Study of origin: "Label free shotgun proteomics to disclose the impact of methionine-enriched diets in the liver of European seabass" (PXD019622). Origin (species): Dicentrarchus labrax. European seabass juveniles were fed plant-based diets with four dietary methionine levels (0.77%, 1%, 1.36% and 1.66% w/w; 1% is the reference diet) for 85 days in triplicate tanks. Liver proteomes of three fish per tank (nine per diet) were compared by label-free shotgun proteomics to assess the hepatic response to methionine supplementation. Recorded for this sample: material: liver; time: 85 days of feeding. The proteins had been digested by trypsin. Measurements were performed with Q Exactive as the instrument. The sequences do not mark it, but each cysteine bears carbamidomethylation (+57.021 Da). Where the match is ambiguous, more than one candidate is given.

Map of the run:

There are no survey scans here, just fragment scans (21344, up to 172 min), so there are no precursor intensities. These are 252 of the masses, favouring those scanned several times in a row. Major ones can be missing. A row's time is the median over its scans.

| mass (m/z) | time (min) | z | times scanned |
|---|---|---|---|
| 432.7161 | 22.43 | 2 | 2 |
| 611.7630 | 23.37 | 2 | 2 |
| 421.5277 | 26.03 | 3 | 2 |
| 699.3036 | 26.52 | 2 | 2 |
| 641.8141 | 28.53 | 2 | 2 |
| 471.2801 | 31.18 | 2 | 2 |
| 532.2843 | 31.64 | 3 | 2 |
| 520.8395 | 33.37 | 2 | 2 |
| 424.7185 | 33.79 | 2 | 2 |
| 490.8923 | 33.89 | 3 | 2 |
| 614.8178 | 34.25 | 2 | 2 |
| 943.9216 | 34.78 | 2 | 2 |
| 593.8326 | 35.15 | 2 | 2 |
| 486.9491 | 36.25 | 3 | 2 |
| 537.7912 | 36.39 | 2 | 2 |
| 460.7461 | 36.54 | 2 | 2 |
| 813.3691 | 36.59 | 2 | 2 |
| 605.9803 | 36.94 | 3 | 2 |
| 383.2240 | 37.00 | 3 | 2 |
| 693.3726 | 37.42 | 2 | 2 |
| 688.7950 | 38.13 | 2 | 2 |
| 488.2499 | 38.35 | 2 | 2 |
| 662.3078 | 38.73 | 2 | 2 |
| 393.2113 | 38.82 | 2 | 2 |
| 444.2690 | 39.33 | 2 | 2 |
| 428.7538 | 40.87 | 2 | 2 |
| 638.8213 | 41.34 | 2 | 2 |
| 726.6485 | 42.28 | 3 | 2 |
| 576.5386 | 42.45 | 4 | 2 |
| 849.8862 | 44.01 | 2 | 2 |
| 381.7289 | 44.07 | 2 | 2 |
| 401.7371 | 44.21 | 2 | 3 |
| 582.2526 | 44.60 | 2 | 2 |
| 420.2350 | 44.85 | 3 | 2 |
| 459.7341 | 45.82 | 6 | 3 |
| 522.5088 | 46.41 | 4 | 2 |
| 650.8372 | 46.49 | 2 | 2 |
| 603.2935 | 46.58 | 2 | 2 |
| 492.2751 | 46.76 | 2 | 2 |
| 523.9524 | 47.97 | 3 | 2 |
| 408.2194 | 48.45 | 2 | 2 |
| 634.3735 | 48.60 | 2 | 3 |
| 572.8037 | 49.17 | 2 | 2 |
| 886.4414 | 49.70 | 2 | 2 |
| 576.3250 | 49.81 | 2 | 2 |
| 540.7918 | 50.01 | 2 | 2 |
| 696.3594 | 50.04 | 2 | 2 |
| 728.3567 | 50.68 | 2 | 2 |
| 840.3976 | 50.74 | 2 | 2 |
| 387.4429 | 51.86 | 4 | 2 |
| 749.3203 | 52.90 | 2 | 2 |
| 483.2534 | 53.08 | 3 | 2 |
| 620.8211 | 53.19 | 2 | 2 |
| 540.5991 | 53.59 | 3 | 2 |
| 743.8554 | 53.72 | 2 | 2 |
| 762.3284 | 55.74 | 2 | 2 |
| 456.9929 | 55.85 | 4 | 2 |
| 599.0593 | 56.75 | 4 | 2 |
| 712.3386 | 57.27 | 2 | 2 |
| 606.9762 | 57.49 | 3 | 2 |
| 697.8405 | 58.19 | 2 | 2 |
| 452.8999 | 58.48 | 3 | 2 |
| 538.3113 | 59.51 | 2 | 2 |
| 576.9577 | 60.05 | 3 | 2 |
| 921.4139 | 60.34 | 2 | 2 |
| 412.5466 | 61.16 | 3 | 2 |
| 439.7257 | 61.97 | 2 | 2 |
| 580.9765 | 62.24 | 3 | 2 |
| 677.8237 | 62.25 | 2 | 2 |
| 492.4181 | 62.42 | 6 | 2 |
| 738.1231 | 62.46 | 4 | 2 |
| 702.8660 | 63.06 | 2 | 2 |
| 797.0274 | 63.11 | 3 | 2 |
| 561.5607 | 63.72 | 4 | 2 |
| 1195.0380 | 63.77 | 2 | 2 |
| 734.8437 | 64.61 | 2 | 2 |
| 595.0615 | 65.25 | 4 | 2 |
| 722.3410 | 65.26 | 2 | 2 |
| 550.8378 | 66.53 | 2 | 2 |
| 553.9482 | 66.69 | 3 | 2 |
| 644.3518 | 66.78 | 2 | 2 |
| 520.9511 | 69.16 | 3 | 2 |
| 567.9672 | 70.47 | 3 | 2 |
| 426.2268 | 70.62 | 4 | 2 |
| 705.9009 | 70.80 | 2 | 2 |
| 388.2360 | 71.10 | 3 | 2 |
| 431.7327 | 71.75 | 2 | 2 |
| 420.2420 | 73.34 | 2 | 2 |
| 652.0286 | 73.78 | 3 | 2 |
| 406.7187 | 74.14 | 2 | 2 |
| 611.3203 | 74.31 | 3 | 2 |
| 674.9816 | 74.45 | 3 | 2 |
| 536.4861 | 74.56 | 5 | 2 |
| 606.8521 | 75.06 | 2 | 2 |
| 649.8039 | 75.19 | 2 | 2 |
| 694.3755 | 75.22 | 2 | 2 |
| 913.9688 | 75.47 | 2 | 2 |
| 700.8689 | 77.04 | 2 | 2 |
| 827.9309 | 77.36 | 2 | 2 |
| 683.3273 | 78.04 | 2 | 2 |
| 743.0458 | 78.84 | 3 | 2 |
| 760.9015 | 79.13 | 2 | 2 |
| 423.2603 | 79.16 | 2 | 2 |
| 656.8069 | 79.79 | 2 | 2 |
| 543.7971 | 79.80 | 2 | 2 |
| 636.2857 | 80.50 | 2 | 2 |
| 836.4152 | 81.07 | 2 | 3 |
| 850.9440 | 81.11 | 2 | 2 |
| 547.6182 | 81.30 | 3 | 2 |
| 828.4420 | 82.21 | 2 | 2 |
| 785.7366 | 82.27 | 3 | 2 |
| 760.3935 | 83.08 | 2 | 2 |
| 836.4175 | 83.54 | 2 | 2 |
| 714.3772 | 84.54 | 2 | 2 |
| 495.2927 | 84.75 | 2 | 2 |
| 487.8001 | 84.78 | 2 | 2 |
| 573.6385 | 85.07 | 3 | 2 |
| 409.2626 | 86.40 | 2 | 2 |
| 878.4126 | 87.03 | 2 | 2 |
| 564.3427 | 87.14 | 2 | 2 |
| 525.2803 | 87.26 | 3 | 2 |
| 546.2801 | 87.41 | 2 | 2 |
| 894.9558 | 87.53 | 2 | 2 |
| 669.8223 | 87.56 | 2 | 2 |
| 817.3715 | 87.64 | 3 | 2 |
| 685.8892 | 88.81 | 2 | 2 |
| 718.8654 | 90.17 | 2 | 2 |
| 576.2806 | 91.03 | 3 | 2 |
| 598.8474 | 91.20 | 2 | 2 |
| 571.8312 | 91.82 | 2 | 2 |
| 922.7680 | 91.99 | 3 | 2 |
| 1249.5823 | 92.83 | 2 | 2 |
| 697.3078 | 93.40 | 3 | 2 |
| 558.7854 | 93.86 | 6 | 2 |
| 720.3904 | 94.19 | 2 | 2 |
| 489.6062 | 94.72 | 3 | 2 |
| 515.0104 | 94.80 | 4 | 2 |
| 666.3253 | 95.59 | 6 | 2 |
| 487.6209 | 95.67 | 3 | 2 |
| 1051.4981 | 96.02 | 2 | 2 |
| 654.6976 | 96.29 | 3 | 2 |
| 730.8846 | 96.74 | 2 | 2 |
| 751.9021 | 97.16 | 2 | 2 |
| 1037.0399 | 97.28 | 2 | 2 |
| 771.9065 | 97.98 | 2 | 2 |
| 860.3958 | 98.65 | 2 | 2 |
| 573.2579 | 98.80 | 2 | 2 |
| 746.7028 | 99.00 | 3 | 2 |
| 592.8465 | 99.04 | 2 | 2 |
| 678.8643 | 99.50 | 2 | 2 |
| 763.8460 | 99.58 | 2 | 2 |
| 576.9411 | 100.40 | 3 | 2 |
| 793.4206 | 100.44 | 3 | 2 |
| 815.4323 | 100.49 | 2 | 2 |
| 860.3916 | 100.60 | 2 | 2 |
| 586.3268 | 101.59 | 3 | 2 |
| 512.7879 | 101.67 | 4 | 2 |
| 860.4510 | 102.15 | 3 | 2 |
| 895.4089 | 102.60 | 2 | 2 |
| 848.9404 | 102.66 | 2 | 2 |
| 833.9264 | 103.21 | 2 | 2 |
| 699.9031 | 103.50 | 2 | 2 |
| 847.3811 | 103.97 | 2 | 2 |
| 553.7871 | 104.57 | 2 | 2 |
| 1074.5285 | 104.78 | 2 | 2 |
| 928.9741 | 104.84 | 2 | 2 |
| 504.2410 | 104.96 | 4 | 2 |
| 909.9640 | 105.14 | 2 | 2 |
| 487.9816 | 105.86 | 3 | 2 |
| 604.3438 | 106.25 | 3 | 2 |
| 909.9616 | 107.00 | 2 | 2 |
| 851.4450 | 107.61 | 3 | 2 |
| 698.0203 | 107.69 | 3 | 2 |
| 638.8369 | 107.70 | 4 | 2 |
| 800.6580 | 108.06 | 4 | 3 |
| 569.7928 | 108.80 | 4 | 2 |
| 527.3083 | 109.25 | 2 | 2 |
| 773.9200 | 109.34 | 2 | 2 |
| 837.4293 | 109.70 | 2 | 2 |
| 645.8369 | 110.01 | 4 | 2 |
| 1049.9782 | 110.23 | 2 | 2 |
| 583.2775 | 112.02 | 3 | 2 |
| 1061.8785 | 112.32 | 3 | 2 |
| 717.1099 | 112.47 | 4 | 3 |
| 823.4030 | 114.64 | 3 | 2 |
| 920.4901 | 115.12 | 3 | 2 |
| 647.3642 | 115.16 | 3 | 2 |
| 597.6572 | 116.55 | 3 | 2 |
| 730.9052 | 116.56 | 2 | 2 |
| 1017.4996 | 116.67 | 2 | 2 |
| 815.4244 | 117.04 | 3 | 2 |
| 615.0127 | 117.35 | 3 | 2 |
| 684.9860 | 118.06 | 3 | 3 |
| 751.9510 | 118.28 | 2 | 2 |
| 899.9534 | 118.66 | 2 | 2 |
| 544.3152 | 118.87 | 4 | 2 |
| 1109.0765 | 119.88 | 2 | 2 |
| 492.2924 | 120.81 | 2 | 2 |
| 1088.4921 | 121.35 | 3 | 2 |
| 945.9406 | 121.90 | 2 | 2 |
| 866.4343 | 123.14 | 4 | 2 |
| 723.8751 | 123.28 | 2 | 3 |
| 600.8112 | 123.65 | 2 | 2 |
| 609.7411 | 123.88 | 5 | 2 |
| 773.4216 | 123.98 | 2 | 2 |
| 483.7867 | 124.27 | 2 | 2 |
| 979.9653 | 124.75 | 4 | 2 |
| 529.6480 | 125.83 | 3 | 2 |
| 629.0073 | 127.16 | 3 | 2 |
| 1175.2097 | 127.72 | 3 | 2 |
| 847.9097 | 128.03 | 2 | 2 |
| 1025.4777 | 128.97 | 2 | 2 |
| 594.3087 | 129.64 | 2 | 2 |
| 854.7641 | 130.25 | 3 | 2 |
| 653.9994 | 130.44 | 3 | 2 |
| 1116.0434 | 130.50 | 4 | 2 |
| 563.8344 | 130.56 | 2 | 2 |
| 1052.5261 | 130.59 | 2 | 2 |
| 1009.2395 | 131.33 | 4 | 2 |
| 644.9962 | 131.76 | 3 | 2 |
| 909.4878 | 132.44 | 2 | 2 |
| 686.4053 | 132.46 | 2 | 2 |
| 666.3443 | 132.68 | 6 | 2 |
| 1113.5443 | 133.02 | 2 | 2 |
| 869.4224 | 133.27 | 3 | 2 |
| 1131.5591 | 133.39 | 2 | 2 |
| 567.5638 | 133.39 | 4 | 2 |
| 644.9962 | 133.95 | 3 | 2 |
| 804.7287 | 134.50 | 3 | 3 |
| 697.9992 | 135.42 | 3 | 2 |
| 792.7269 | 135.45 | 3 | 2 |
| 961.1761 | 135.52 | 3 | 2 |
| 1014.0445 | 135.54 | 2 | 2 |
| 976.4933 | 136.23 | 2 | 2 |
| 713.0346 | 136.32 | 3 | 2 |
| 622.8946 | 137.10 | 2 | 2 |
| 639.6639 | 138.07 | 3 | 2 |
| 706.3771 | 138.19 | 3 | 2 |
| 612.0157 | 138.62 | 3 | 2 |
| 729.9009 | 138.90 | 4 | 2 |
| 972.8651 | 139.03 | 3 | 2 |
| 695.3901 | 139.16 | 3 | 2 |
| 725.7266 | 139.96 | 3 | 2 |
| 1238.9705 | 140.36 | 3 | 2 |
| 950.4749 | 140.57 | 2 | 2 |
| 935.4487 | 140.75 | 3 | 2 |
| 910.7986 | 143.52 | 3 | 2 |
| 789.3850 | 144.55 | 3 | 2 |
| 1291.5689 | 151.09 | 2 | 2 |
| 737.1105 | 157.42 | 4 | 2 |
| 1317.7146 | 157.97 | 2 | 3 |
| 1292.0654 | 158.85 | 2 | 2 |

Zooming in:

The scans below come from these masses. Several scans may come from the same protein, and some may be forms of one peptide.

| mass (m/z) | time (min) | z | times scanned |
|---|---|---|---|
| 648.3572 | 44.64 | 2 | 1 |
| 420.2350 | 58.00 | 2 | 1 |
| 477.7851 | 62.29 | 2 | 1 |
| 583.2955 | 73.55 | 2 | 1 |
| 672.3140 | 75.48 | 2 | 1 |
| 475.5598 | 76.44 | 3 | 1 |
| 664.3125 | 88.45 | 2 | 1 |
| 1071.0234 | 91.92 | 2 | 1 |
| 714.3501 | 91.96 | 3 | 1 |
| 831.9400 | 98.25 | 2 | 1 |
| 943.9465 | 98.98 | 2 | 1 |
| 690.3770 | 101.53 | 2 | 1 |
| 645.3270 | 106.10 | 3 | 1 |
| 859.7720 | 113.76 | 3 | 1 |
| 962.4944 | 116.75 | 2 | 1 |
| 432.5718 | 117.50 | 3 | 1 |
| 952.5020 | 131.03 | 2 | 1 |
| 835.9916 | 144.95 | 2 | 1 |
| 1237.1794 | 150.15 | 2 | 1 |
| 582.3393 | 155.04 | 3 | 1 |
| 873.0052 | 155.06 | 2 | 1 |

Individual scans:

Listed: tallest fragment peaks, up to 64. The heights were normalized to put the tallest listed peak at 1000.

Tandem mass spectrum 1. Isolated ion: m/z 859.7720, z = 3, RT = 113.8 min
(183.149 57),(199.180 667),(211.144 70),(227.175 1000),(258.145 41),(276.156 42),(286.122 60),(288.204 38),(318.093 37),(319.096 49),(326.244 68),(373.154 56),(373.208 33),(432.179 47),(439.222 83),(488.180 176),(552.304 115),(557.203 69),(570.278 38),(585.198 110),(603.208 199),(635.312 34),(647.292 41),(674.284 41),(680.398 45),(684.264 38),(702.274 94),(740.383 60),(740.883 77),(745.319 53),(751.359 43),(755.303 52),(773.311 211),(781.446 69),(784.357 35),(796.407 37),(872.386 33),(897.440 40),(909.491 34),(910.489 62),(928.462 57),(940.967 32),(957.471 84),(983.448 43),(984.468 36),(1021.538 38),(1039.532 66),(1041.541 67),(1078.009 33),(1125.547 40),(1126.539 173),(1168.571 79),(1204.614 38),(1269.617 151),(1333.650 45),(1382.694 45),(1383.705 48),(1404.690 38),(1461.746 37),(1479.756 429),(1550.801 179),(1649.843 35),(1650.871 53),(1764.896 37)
Match: ILVPGMSDDVAPLTEEETKLYEK
Confidence: 99%
Source protein: Cytosolic non-specific dipeptidase (cndp2, A0A8C4EXP8)
Ions assigned: 183.149 [internal PL-CO], 199.180 [a2], 211.144 [internal PL], 227.175 [b2], 258.145 [y2-H2O], 276.156 [y2], 286.122 [internal PGM], 318.093 [internal SDD], 326.244 [b3], 373.154 [internal PGMS], 439.222 [y3], 488.180 [internal PGMSD], 552.304 [y4], 570.278 [internal PLTEE], 603.208 [internal PGMSDD], 635.312 [y10++], 680.398 [y5], 740.383 [y12++], 740.883 [y12++ isotope], 751.359 [y20+++], 781.446 [y6], 910.489 [y7], 1039.532 [y8], 1078.009 [y19++], 1126.539 [y20++], 1168.571 [y9], 1269.617 [y10], 1382.694 [y11], 1383.705 [y11 isotope], 1461.746 [y12-H2O], 1479.756 [y12], 1550.801 [y13], 1764.896 [y15]

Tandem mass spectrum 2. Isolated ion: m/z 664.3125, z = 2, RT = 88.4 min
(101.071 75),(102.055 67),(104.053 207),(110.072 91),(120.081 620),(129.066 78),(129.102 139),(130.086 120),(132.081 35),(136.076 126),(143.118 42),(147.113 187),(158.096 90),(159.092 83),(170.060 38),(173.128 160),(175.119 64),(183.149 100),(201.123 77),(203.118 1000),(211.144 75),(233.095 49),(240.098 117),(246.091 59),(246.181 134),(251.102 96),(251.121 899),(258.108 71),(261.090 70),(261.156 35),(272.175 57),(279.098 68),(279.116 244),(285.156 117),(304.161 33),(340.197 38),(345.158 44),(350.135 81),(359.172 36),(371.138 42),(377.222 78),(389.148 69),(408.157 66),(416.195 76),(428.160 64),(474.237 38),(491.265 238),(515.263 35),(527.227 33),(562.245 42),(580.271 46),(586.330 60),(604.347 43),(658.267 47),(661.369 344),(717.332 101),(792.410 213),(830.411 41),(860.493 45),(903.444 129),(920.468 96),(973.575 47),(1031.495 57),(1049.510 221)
Match: FMEQMGINMVK
Confidence: 99%
Source protein: Cellular retinoic acid-binding protein 1 (IGFBP, W8FWJ4)
Ions assigned: 101.071 [imm. Q], 102.055 [imm. E], 104.053 [imm. M], 120.081 [imm. F], 129.102 [y1-H2O], 130.086 [y1-NH3], 147.113 [y1], 233.095 [internal ME-CO], 240.098 [internal EQ-H2O], 246.091 [internal NM], 246.181 [y2], 251.121 [a2], 258.108 [internal EQ], 261.090 [internal ME], 279.116 [b2], 285.156 [internal GIN], 345.158 [internal NMV], 359.172 [internal INM], 371.138 [internal MEQ-H2O], 377.222 [y3], 389.148 [internal MEQ], 408.157 [b3], 416.195 [internal MGIN], 474.237 [y4-NH3], 491.265 [y4], 604.347 [y5], 661.369 [y6], 792.410 [y7], 903.444 [y8-NH3], 920.468 [y8], 1031.495 [y9-H2O], 1049.510 [y9]

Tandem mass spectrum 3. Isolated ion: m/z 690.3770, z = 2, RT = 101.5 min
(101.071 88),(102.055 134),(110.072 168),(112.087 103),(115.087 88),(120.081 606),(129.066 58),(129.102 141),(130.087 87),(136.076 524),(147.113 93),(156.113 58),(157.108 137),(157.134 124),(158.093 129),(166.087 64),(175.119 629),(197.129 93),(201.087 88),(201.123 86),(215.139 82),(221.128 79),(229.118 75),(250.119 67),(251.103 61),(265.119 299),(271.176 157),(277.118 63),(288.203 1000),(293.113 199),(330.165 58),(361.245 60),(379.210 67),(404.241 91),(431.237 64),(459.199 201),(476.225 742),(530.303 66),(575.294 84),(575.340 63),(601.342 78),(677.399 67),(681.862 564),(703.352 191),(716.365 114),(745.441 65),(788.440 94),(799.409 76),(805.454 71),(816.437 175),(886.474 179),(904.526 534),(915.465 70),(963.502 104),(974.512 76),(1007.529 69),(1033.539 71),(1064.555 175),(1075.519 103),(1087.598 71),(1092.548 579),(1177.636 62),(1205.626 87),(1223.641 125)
Match: RGFDVQLFEIR
Confidence: 99%
Source protein: Kynurenine 3-monooxygenase (KMO, A0A8C4GT33)
Ions assigned: 101.071 [imm. Q], 102.055 [imm. E], 112.087 [imm. R-NH3], 120.081 [imm. F], 157.108 [y1-H2O], 158.093 [y1-NH3], 175.119 [y1], 271.176 [y2-NH3], 277.118 [internal FE], 288.203 [y2], 459.199 [b4-NH3], 476.225 [b4], 575.294 [b5], 677.399 [y5], 681.862 [p-NH3++], 703.352 [b6], 788.440 [a7], 799.409 [b7-NH3], 805.454 [y6], 816.437 [b7], 904.526 [y7], 963.502 [b8], 1064.555 [a9], 1075.519 [b9-NH3], 1092.548 [b9], 1177.636 [a10], 1205.626 [b10], 1223.641 [y10]

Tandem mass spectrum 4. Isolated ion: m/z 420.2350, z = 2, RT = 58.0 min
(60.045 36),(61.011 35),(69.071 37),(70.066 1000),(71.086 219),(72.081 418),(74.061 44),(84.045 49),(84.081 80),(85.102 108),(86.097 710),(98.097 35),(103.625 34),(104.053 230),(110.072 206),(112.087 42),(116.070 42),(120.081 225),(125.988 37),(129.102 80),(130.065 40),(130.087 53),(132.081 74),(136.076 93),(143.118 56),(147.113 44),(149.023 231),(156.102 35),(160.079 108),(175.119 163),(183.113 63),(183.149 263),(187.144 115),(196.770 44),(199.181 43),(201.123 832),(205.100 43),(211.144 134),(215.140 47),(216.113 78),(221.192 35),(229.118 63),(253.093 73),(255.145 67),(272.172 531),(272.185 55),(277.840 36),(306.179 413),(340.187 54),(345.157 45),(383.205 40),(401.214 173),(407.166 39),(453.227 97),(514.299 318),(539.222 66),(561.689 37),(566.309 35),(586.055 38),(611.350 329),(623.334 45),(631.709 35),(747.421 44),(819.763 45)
Match: DLPLEPR
Confidence: 99%
Source protein: Antithrombin-III (serpinc1, A0A8P4GC31)
Ions assigned: 70.066 [imm. P], 84.045 [imm. E-H2O], 86.097 [imm. L/I], 112.087 [imm. R-NH3], 175.119 [y1], 183.149 [internal LP-CO], 201.123 [a2], 211.144 [internal LP], 229.118 [b2], 255.145 [y2-NH3], 272.172 [y2], 306.179 [y5++], 340.187 [internal PLE], 383.205 [y3-H2O], 401.214 [y3], 514.299 [y4], 611.350 [y5]

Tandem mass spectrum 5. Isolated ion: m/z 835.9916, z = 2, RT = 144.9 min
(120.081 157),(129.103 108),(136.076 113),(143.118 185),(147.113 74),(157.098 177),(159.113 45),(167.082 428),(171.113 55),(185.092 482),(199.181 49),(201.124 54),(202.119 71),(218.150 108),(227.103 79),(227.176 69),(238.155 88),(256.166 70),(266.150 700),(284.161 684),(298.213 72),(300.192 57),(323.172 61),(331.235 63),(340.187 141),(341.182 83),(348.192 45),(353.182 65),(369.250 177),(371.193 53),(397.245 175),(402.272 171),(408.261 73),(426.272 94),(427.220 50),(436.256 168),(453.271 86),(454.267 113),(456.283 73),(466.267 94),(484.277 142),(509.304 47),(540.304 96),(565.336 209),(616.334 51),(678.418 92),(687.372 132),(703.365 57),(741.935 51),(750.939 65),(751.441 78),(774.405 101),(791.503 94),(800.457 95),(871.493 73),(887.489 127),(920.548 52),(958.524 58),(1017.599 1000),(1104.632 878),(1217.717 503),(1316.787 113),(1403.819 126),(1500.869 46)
Match: GIPSVLSPELLYALAK
Confidence: 99%
Source protein: Fucose mutarotase (fuom, A0A8P4KCA0)
Ions assigned: 129.103 [y1-H2O], 136.076 [imm. Y], 143.118 [a2], 147.113 [y1], 157.098 [internal PS-CO], 167.082 [internal PS-H2O], 171.113 [b2], 185.092 [internal PS], 199.181 [internal LL-CO], 201.124 [y2-NH3], 218.150 [y2], 227.103 [internal PE], 227.176 [internal LL], 256.166 [internal ALA], 266.150 [internal PSV-H2O], 284.161 [internal PSV], 300.192 [internal SVL], 331.235 [y3], 340.187 [internal PEL], 348.192 [internal LYA], 397.245 [internal IPSV], 402.272 [y4], 426.272 [a5], 427.220 [internal LSPE], 436.256 [b5-H2O], 453.271 [internal PELL], 454.267 [b5], 484.277 [internal PSVLS], 509.304 [y9++], 565.336 [y5], 616.334 [internal PELLY], 678.418 [y6], 687.372 [internal PELLYA], 741.935 [y14-H2O++], 750.939 [y14++], 751.441 [b8], 791.503 [y7], 920.548 [y8], 1017.599 [y9], 1104.632 [y10], 1217.717 [y11], 1316.787 [y12], 1403.819 [y13], 1500.869 [y14]

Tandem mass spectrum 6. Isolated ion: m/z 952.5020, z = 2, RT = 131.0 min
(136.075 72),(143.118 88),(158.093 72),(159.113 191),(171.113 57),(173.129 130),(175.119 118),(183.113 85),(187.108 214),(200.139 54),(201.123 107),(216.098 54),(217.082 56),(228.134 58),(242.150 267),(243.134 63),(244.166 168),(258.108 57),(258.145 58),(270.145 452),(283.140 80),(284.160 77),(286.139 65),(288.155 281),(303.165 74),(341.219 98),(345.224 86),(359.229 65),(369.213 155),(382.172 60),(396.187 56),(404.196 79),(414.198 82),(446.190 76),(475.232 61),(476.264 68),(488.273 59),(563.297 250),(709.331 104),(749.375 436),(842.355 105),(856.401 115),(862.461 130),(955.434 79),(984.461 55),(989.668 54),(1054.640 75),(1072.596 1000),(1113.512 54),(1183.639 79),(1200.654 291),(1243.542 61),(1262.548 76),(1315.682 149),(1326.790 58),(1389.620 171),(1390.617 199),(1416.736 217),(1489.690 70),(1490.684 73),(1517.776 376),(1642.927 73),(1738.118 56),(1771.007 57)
Match: SVTVTTDQPLLWSMGIR
Confidence: 99%
Source protein: Thiamine pyrophosphokinase 1 (TPK1, E6ZIH3)
Ions assigned: 143.118 [internal GI-CO], 158.093 [y1-NH3], 159.113 [a2], 171.113 [internal GI], 173.129 [internal VT-CO], 175.119 [y1], 183.113 [internal VT-H2O], 187.108 [b2], 201.123 [internal VT], 217.082 [internal TD], 270.145 [b3-H2O], 288.155 [b3], 345.224 [y3], 369.213 [b4-H2O], 446.190 [internal TTDQ], 476.264 [y4], 488.273 [b5], 563.297 [y5], 749.375 [y6], 862.461 [y7], 1072.596 [y9], 1183.639 [y10-NH3], 1200.654 [y10], 1315.682 [y11], 1416.736 [y12], 1517.776 [y13]

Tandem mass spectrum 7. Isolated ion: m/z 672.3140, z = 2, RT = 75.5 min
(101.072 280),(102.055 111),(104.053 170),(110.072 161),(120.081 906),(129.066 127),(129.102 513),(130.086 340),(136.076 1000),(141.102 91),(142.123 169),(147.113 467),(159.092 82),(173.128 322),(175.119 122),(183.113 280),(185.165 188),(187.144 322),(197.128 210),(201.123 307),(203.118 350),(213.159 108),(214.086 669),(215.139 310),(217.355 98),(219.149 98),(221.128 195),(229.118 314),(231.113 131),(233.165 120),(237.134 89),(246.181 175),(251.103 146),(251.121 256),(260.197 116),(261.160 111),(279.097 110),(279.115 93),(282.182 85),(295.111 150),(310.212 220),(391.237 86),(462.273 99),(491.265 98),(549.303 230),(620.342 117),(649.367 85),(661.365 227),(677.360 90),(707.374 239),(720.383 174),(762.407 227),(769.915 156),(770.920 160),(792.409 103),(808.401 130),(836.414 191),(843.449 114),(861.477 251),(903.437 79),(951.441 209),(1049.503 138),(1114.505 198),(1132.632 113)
Match: LDYDESASAMLK selected as M+1
Confidence: 90%
Ions assigned: 102.055 [imm. E], 104.053 [imm. M], 129.102 [y1-H2O], 130.086 [y1-NH3], 136.076 [imm. Y], 147.113 [y1], 201.123 [a2], 229.118 [b2], 260.197 [y2], 391.237 [y3], 462.273 [y4], 549.303 [y5], 620.342 [y6], 707.374 [y7], 836.414 [y8], 951.441 [y9], 1114.505 [y10]
Apparently also in the isolation window: FM(ox)EQMGINMVK, charge 2, m/z 672.31; its peaks: 246.181 [y2], 295.111 [b2], 491.265 [y4], 661.365 [y6], 792.409 [y7], 1049.503 [y9]

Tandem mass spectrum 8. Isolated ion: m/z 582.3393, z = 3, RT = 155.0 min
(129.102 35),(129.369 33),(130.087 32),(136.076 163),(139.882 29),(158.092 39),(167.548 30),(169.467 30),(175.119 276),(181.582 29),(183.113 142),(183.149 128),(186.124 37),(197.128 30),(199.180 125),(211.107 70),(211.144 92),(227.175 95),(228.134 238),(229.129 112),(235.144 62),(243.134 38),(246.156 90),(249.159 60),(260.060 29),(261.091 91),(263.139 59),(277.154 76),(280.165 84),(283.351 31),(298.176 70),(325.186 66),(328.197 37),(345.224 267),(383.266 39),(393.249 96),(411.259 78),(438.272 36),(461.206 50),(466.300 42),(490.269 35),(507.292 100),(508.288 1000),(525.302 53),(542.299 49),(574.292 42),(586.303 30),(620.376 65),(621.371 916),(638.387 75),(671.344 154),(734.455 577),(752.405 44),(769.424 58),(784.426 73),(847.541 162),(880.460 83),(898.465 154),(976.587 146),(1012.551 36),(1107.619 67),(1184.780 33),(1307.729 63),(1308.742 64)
Match: INPLSLMEIILYVAR
Confidence: 99%
Source protein: 26S proteasome non-ATPase regulatory subunit 13 (psmd13, A0A8P4KGT8)
Ions assigned: 136.076 [imm. Y], 158.092 [y1-NH3], 175.119 [y1], 183.149 [internal PL-CO], 199.180 [internal II-CO], 211.107 [b2-NH3], 211.144 [internal PL], 227.175 [internal II], 228.134 [b2], 229.129 [y2-NH3], 235.144 [internal YV-CO], 243.134 [internal EI], 246.156 [y2], 249.159 [internal LY-CO], 261.091 [internal ME], 263.139 [internal YV], 277.154 [internal LY], 280.165 [internal PLS-H2O], 298.176 [internal PLS], 325.186 [b3], 328.197 [y3-NH3], 345.224 [y3], 411.259 [internal PLSL], 438.272 [b4], 461.206 [internal SLME], 507.292 [b5-H2O], 508.288 [y4], 525.302 [b5], 542.299 [internal PLSLM], 620.376 [b6-H2O], 621.371 [y5], 638.387 [b6], 671.344 [internal PLSLME], 734.455 [y6], 752.405 [b7-NH3], 769.424 [b7], 847.541 [y7], 880.460 [b8-H2O], 898.465 [b8], 976.587 [y8], 1107.619 [y9], 1307.729 [y11], 1308.742 [y11 isotope]

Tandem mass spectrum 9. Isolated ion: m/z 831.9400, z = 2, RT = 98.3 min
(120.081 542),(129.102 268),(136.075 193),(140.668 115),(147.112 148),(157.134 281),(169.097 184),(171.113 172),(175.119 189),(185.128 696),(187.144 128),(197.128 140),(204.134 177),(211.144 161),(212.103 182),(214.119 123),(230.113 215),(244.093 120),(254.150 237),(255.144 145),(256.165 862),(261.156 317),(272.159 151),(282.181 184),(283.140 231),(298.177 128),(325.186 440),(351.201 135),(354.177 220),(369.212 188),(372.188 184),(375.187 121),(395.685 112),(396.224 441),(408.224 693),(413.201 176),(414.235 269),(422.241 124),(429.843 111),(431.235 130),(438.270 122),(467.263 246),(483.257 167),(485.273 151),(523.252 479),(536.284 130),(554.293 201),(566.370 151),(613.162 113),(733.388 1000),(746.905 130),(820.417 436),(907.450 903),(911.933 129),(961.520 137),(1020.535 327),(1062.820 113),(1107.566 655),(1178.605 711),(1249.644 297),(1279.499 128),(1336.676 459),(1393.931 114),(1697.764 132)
Match: LAAASAASLSSPLDFGGK
Confidence: 99%
Source protein: Delta(14)-sterol reductase LBR (lbr, A0A8C4FFX6)
Ions assigned: 120.081 [imm. F], 129.102 [y1-H2O], 147.112 [y1], 157.134 [a2], 185.128 [b2], 204.134 [y2], 211.144 [internal PL], 212.103 [internal AAS-H2O], 214.119 [internal AAA], 230.113 [internal AAS], 254.150 [internal ASL-H2O], 256.165 [b3], 261.156 [y3], 272.159 [internal ASL], 298.177 [internal SPL], 375.187 [internal SLSS], 396.224 [b5-H2O], 408.224 [y4], 413.201 [internal SPLD], 414.235 [b5], 467.263 [b6-H2O], 485.273 [b6], 523.252 [y5], 554.293 [y11++], 733.388 [y7], 820.417 [y8], 907.450 [y9], 1020.535 [y10], 1107.566 [y11], 1178.605 [y12], 1249.644 [y13], 1336.676 [y14]

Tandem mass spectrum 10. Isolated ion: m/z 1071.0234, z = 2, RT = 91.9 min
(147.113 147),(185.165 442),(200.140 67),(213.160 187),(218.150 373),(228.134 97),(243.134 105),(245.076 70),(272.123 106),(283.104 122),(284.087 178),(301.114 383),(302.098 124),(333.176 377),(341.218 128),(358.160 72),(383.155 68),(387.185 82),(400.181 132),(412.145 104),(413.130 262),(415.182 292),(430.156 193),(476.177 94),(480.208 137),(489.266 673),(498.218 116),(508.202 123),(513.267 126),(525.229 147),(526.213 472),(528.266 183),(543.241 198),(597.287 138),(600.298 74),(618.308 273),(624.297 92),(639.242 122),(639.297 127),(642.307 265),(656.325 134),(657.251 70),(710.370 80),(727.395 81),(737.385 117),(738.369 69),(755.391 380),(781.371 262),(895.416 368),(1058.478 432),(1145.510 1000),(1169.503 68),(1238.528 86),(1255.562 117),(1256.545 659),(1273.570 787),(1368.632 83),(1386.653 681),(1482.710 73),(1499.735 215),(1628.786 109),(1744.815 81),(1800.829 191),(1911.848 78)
Match: IVQGDELIQSYNYEGVDAK
Confidence: 99%
Source protein: Cellular retinoic acid-binding protein 1 (IGFBP, W8FWJ4)
Ions assigned: 147.113 [y1], 185.165 [a2], 200.140 [y2-H2O], 213.160 [b2], 218.150 [y2], 228.134 [internal VQ], 243.134 [internal EL], 245.076 [internal DE], 272.123 [internal GVD], 284.087 [internal GDE-H2O], 301.114 [internal QGD], 302.098 [internal GDE], 333.176 [y3], 341.218 [b3], 358.160 [internal DEL], 400.181 [internal VQGD], 415.182 [internal GDEL], 430.156 [internal QGDE], 489.266 [y5], 513.267 [b5], 600.298 [y6-H2O], 618.308 [y6], 624.297 [b6-H2O], 642.307 [b6], 727.395 [a7], 737.385 [b7-H2O], 738.369 [b7-NH3], 755.391 [b7], 781.371 [y7], 895.416 [y8], 1058.478 [y9], 1145.510 [y10], 1255.562 [y11-H2O], 1256.545 [y11-NH3], 1273.570 [y11], 1368.632 [y12-H2O], 1386.653 [y12], 1482.710 [y13-NH3], 1499.735 [y13], 1628.786 [y14], 1800.829 [y16], 1911.848 [y17-NH3]

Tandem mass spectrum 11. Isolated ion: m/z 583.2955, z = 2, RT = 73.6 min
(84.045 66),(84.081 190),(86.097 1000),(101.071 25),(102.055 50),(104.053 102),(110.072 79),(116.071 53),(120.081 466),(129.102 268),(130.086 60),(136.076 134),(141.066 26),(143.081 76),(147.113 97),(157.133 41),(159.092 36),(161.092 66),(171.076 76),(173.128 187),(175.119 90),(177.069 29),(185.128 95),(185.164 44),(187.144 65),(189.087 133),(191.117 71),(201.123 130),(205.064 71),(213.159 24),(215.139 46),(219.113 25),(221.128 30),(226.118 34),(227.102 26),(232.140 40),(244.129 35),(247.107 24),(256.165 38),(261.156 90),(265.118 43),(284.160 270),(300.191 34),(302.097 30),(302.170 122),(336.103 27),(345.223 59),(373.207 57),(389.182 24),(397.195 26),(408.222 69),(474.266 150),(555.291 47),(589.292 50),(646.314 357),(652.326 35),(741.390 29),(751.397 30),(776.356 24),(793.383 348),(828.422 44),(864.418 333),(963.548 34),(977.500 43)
Match: STIAFGDELGR
Confidence: 99%
Source protein: Methylosome protein WDR77 (LOC127371789, A0A8C4NV59)
Ions assigned: 84.045 [imm. E-H2O], 86.097 [imm. L/I], 102.055 [imm. E], 120.081 [imm. F], 157.133 [internal IA-CO], 161.092 [a2], 171.076 [b2-H2O], 175.119 [y1], 185.128 [internal IA], 187.144 [internal TI-CO], 189.087 [b2], 191.117 [internal AF-CO], 215.139 [internal TI], 219.113 [internal AF], 232.140 [y2], 284.160 [b3-H2O], 302.097 [internal GDE], 302.170 [b3], 345.223 [y3], 373.207 [b4], 397.195 [y7++], 474.266 [y4], 589.292 [y5], 646.314 [y6], 776.356 [y7-NH3], 793.383 [y7], 864.418 [y8], 977.500 [y9]
Apparently also in the isolation window: TVVLVGYDAVK, charge 2, m/z 582.34; its peaks: 147.113 [y1], 201.123 [b2], 300.191 [b3], 652.326 [y6], 751.397 [y7], 963.548 [y9]

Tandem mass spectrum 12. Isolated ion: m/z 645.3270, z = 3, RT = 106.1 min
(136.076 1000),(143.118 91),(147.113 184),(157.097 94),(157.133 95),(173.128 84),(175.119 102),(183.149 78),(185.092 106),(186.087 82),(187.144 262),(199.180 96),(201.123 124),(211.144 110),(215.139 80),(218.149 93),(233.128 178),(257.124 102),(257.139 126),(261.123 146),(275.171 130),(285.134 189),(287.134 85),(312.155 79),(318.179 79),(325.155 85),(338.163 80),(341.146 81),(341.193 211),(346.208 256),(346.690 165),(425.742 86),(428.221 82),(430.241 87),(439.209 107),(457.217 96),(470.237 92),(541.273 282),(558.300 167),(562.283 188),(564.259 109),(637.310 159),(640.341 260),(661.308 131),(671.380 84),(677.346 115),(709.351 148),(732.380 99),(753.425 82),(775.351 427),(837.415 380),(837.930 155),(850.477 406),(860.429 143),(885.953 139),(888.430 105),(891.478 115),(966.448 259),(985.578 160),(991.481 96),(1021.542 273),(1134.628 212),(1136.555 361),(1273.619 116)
Match: YPSLSLHGIEGAFSEAGAK
Confidence: 99%
Source protein: Cytosolic non-specific dipeptidase (cndp2, A0A8C4EXP8)
Ions assigned: 136.076 [imm. Y], 147.113 [y1], 201.123 [y2-NH3], 218.149 [y2], 233.128 [a2], 261.123 [b2], 275.171 [y3], 346.208 [y4], 428.221 [b8++], 562.283 [y6], 637.310 [y13++], 709.351 [y7], 837.415 [y9], 885.953 [y18++], 966.448 [y10], 1136.555 [y12], 1273.619 [y13]

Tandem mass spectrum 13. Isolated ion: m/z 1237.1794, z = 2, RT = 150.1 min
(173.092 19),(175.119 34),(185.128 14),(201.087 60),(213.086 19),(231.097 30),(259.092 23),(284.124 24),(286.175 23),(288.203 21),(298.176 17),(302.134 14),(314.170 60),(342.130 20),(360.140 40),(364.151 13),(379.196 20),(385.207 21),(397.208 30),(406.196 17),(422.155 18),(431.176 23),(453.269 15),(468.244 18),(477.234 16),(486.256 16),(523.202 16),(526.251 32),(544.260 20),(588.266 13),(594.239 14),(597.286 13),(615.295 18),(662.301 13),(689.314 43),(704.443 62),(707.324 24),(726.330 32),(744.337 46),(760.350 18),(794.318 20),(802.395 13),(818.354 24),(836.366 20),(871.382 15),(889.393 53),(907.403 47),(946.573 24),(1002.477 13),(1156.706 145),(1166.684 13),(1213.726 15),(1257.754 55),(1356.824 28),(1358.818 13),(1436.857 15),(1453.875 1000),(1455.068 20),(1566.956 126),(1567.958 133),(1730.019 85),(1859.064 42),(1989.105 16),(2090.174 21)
Match: AELATEEYLPVTPILEGFVILR
Confidence: 99%
Source protein: 26S proteasome non-ATPase regulatory subunit 2 (A0A8C4GVS0)
Ions assigned: 173.092 [a2], 175.119 [y1], 185.128 [internal LA], 201.087 [b2], 213.086 [internal TE-H2O], 231.097 [internal TE], 259.092 [internal EE], 284.124 [internal ATE-H2O], 286.175 [a3], 288.203 [y2], 298.176 [internal PVT], 302.134 [internal ATE], 314.170 [b3], 342.130 [internal TEE-H2O], 360.140 [internal TEE], 385.207 [b4], 406.196 [internal EYL], 422.155 [internal EEY], 431.176 [internal ATEE], 453.269 [internal PILE], 468.244 [b5-H2O], 486.256 [b5], 523.202 [internal TEEY], 597.286 [b6-H2O], 615.295 [b6], 704.443 [y6], 726.330 [b7-H2O], 744.337 [b7], 889.393 [b8-H2O], 907.403 [b8], 946.573 [y8], 1002.477 [b9-H2O], 1156.706 [y10], 1257.754 [y11], 1356.824 [y12], 1436.857 [y13-NH3], 1453.875 [y13], 1566.956 [y14], 1567.958 [y14 isotope], 1730.019 [y15], 1859.064 [y16]

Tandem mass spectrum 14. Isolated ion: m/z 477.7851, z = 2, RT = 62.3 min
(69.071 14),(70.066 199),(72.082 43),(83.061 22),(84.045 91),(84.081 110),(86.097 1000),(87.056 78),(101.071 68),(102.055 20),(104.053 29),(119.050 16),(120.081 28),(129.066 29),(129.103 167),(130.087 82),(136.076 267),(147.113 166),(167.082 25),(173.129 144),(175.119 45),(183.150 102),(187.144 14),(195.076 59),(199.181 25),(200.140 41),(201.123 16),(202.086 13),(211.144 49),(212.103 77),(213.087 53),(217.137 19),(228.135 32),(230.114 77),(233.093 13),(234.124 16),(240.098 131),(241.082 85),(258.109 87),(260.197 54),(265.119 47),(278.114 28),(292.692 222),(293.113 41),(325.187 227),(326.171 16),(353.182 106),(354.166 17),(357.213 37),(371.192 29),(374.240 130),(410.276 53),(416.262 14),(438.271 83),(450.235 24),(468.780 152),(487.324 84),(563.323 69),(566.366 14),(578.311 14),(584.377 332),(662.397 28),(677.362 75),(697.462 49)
Match: QELPINIK
Confidence: 99%
Source protein: Cytosolic non-specific dipeptidase (cndp2, A0A8C4EXP8)
Ions assigned: 70.066 [imm. P], 84.045 [imm. E-H2O], 84.081 [imm. K-NH3], 86.097 [imm. L/I], 87.056 [imm. N], 101.071 [a1], 102.055 [imm. E], 129.103 [y1-H2O], 130.087 [y1-NH3], 147.113 [y1], 183.150 [internal LP-CO], 200.140 [internal IN-CO], 211.144 [internal LP], 228.135 [internal IN], 230.114 [a2], 240.098 [b2-H2O], 241.082 [b2-NH3], 258.109 [b2], 260.197 [y2], 292.692 [y5++], 325.187 [internal PIN], 353.182 [b3-H2O], 354.166 [b3-NH3], 357.213 [y3-NH3], 371.192 [b3], 374.240 [y3], 438.271 [internal LPIN], 450.235 [b4-H2O], 468.780 [p-H2O++], 487.324 [y4], 563.323 [b5-H2O], 584.377 [y5], 677.362 [b6-H2O], 697.462 [y6]

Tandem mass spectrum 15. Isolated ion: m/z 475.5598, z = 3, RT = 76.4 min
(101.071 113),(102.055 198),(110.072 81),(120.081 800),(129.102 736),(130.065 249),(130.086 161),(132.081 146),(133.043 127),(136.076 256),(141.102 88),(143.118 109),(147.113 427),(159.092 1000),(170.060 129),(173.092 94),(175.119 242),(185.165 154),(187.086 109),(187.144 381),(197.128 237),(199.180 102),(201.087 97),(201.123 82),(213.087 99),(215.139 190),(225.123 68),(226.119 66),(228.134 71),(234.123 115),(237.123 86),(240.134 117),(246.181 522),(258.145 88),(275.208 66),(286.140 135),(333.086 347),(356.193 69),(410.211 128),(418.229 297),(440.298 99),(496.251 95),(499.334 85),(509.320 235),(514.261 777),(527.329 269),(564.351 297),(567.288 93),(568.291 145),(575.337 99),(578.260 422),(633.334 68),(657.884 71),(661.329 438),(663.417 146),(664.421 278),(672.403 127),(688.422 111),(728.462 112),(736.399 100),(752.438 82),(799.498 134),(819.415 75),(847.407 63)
Match: ERLDFWCGDVK
Confidence: 99%
Source protein: 26S proteasome non-ATPase regulatory subunit 13 (psmd13, A0A8P4KGT8)
Ions assigned: 102.055 [a1], 120.081 [imm. F], 129.102 [y1-H2O], 130.086 [y1-NH3], 133.043 [imm. C(cam)], 147.113 [y1], 159.092 [imm. W], 246.181 [y2], 333.086 [internal CGD], 418.229 [y4], 496.251 [b4-H2O], 514.261 [b4], 578.260 [y5], 633.334 [a5], 661.329 [b5], 819.415 [a6], 847.407 [b6]

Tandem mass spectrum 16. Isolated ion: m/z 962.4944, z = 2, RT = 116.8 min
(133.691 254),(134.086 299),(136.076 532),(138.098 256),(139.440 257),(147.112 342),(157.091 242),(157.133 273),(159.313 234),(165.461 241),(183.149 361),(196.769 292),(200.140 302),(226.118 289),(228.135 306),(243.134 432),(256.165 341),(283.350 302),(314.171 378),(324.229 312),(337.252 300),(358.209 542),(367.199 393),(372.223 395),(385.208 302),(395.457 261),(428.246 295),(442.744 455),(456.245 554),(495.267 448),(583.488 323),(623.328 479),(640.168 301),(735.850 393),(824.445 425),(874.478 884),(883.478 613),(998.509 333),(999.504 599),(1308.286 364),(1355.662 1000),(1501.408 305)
Match: AALEAIDELDLFGAHGGPK
Confidence: 99%
Source protein: Phosphorylase b kinase regulatory subunit (phka2, A0A8C4I745)
Ions assigned: 147.112 [y1], 256.165 [b3], 314.171 [internal ALE], 358.209 [y4], 367.199 [b4-H2O], 385.208 [b4], 456.245 [b5], 495.267 [y5], 623.328 [y7], 883.478 [y9], 998.509 [y10], 1355.662 [y13]

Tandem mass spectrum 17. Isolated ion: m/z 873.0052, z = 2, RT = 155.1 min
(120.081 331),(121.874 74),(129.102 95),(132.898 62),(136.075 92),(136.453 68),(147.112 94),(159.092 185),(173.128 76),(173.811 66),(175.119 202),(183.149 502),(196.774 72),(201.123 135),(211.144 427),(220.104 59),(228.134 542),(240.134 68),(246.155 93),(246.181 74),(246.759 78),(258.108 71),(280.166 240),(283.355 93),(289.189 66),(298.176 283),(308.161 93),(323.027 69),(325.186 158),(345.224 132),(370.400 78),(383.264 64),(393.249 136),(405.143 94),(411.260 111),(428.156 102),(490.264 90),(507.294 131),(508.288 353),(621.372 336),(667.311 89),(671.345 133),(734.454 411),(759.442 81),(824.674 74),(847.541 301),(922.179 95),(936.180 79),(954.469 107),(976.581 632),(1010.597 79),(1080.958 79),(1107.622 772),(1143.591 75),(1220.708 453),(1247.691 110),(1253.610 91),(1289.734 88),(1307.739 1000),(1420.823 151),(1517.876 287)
The same neutral mass as scan 8, in a different charge state and at about the same time. Recurring here: scan 8's y3, y4, y5, y6, y7, y8, y9 and y11.
Match: INPLSLMEIILYVAR
Confidence: 99%
Source protein: 26S proteasome non-ATPase regulatory subunit 13 (psmd13, A0A8P4KGT8)
Ions assigned: 136.075 [imm. Y], 173.128 [internal LS-CO], 175.119 [y1], 183.149 [internal PL-CO], 201.123 [internal LS], 211.144 [internal PL], 228.134 [b2], 246.155 [y2], 280.166 [internal PLS-H2O], 298.176 [internal PLS], 308.161 [b3-NH3], 325.186 [b3], 345.224 [y3], 411.260 [internal PLSL], 507.294 [b5-H2O], 508.288 [y4], 621.372 [y5], 671.345 [internal PLSLME], 734.454 [y6], 759.442 [y13++], 847.541 [y7], 976.581 [y8], 1107.622 [y9], 1220.708 [y10], 1289.734 [y11-H2O], 1307.739 [y11], 1420.823 [y12], 1517.876 [y13]

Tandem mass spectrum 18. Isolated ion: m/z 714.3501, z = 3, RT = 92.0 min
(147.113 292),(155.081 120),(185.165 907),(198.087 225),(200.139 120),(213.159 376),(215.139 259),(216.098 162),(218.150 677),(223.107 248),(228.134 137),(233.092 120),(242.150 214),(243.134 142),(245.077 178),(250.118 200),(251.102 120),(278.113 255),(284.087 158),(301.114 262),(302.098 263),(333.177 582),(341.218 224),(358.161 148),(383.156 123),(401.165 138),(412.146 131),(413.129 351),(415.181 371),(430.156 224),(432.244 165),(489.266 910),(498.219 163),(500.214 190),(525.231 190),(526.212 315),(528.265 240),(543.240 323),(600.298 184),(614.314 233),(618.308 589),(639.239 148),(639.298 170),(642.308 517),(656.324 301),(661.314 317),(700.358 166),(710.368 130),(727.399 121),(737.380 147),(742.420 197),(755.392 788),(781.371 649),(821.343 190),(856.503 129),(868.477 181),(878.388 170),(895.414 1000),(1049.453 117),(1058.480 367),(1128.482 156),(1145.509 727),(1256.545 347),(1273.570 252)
The same neutral mass as scan 10, at another charge and at about the same time. Shared peaks include that scan's y3, y5, y6, y7, y8, y9, y10 and y11.
Match: IVQGDELIQSYNYEGVDAK
Confidence: 99%
Source protein: Cellular retinoic acid-binding protein 1 (IGFBP, W8FWJ4)
Ions assigned: 147.113 [y1], 185.165 [a2], 198.087 [internal QS-H2O], 200.139 [y2-H2O], 213.159 [b2], 215.139 [internal EL-CO], 216.098 [internal QS], 218.150 [y2], 223.107 [internal SY-CO], 228.134 [internal VQ], 233.092 [internal SY-H2O], 242.150 [internal IQ], 243.134 [internal EL], 245.077 [internal DE], 250.118 [internal YN-CO], 251.102 [internal SY], 278.113 [internal YN], 284.087 [internal GDE-H2O], 301.114 [internal QGD], 302.098 [internal GDE], 333.177 [y3], 341.218 [b3], 358.161 [internal DEL], 401.165 [internal EGVD], 415.181 [internal GDEL], 430.156 [internal QGDE], 432.244 [y4], 489.266 [y5], 600.298 [y6-H2O], 614.314 [a6], 618.308 [y6], 642.308 [b6], 727.399 [a7], 737.380 [b7-H2O], 755.392 [b7], 781.371 [y7], 868.477 [b8], 878.388 [y8-NH3], 895.414 [y8], 1058.480 [y9], 1128.482 [y10-NH3], 1145.509 [y10], 1256.545 [y11-NH3], 1273.570 [y11]

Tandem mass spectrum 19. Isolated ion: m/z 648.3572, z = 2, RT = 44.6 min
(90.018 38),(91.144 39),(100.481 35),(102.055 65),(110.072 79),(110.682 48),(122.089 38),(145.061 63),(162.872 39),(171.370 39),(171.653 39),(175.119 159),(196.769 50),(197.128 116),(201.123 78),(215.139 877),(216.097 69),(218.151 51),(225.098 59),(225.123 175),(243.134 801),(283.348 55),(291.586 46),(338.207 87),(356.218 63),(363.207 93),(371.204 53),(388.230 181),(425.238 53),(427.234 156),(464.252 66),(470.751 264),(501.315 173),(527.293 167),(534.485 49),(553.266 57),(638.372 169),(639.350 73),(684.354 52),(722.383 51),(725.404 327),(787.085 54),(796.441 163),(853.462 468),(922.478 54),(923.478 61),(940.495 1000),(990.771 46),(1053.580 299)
Match: ELIDWLIEHK
Confidence: 25%
Source protein: DEP domain containing MTOR-interacting protein (deptor, A0A8C4DXV0), if the peptide is right
Ions assigned: 102.055 [a1], 110.072 [imm. H], 215.139 [a2], 225.123 [b2-H2O], 243.134 [b2], 338.207 [b3-H2O], 356.218 [b3], 470.751 [y7++], 527.293 [y8++], 639.350 [p-H2O++], 922.478 [y7-H2O], 923.478 [y7-H2O isotope], 940.495 [y7], 1053.580 [y8]

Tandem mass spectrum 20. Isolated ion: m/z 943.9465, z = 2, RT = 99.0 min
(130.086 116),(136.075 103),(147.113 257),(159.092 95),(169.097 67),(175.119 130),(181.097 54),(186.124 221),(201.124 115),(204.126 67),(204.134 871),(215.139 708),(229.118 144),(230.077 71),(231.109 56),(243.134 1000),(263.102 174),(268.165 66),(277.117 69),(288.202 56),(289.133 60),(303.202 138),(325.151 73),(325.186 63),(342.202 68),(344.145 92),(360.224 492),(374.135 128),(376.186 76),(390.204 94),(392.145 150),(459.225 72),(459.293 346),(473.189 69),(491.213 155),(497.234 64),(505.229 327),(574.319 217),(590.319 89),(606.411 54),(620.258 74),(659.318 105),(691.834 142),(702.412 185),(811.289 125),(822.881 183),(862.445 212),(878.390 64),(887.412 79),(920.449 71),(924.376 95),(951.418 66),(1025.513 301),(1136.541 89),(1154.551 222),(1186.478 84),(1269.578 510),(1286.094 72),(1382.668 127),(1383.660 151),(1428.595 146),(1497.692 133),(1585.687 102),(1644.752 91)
Match: IEFDLDEYCKDVGVGK
Confidence: 99%
Source protein: Cytosolic non-specific dipeptidase (cndp2, A0A8C4EXP8)
Ions assigned: 130.086 [y1-NH3], 136.075 [imm. Y], 147.113 [y1], 186.124 [y2-H2O], 201.124 [internal DL-CO], 204.134 [y2], 215.139 [a2], 229.118 [internal DL], 243.134 [b2], 263.102 [internal FD], 277.117 [internal EF], 289.133 [internal CK], 303.202 [y3], 344.145 [internal DLD], 360.224 [y4], 374.135 [internal EFD-H2O], 376.186 [internal FDL], 390.204 [b3], 392.145 [internal EFD], 459.293 [y5], 473.189 [internal DLDE], 491.213 [internal FDLD], 505.229 [b4], 574.319 [y6], 691.834 [y12++], 702.412 [y7], 822.881 [y14++], 862.445 [y8], 878.390 [y15-H2O++], 887.412 [y15++], 1025.513 [y9], 1136.541 [y10-H2O], 1154.551 [y10], 1269.578 [y11], 1382.668 [y12], 1428.595 [b11], 1497.692 [y13], 1644.752 [y14]

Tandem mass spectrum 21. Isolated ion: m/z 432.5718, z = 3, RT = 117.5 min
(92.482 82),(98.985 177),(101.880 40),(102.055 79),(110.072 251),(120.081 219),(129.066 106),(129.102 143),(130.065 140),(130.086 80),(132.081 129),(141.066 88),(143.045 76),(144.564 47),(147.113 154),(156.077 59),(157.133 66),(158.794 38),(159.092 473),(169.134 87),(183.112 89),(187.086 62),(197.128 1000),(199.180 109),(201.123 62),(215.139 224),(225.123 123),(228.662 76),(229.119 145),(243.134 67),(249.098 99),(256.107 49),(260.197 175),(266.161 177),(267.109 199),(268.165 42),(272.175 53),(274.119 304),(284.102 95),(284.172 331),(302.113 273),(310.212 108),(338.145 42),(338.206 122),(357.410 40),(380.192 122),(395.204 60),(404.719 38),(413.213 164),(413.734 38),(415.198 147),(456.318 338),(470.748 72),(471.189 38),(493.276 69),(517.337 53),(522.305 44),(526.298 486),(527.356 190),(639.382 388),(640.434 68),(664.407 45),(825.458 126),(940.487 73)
Match: ELIDWLIEHK
Confidence: 99%
Source protein: DEP domain containing MTOR-interacting protein (deptor, A0A8C4DXV0)
Ions assigned: 102.055 [a1], 110.072 [imm. H], 129.102 [y1-H2O], 130.086 [y1-NH3], 147.113 [y1], 159.092 [imm. W], 215.139 [a2], 225.123 [b2-H2O], 243.134 [b2], 266.161 [y2-H2O], 284.172 [y2], 338.206 [b3-H2O], 380.192 [internal IEH], 395.204 [y3-H2O], 404.719 [y6-NH3++], 413.213 [y3], 415.198 [internal IDW], 470.748 [y7++], 493.276 [internal LIEH], 526.298 [y4], 639.382 [y5], 825.458 [y6], 940.487 [y7]

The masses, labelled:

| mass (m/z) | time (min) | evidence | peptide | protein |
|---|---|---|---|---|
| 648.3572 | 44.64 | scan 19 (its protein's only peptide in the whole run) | ELIDWLIEHK (only a guess) | deptor, if the peptide is right (rests on one peptide) |
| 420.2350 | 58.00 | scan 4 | DLPLEPR | serpinc1 |
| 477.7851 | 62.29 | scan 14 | QELPINIK | cndp2 |
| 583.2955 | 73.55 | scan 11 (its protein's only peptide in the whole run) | STIAFGDELGR | Methylosome protein WDR77 (A0A8C4NV59) (rests on one peptide) |
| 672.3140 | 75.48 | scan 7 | LDYDESASAMLK selected as M+1 | - |
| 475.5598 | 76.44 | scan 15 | ERLDFWCGDVK | psmd13 |
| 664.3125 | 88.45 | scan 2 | FMEQMGINMVK | IGFBP |
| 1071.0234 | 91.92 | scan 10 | IVQGDELIQSYNYEGVDAK | IGFBP |
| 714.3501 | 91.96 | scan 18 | IVQGDELIQSYNYEGVDAK | IGFBP |
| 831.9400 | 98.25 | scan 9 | LAAASAASLSSPLDFGGK | lbr |
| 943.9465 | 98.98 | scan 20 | IEFDLDEYCKDVGVGK | cndp2 |
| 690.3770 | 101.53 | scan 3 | RGFDVQLFEIR | KMO |
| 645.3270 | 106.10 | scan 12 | YPSLSLHGIEGAFSEAGAK | cndp2 |
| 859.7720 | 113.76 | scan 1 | ILVPGMSDDVAPLTEEETKLYEK | cndp2 |
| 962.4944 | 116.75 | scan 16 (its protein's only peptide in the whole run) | AALEAIDELDLFGAHGGPK | phka2 (rests on one peptide) |
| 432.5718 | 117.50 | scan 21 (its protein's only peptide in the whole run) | ELIDWLIEHK | deptor (rests on one peptide) |
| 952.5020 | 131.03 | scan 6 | SVTVTTDQPLLWSMGIR | TPK1 |
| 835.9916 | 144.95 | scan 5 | GIPSVLSPELLYALAK | fuom |
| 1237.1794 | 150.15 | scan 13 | AELATEEYLPVTPILEGFVILR | 26S proteasome non-ATPase regulatory subunit 2 (A0A8C4GVS0) |
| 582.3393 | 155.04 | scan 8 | INPLSLMEIILYVAR | psmd13 |
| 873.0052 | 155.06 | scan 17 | INPLSLMEIILYVAR | psmd13 |

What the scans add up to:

- Scans 1, 12, 14 and 20: 4 peptides of Cytosolic non-specific dipeptidase (cndp2, A0A8C4EXP8). These scans cover residues 152-159, 257-295 and 311-329 of its 469 residues.
- Scans 2, 10 and 18: 2 peptides of Cellular retinoic acid-binding protein 1 (IGFBP, W8FWJ4). These scans cover residues 18-28 and 108-126 of its 132 residues.
- Scans 8, 15 and 17: 2 peptides of 26S proteasome non-ATPase regulatory subunit 13 (psmd13, A0A8P4KGT8). These scans cover residues 73-87 and 353-363 of its 378 residues.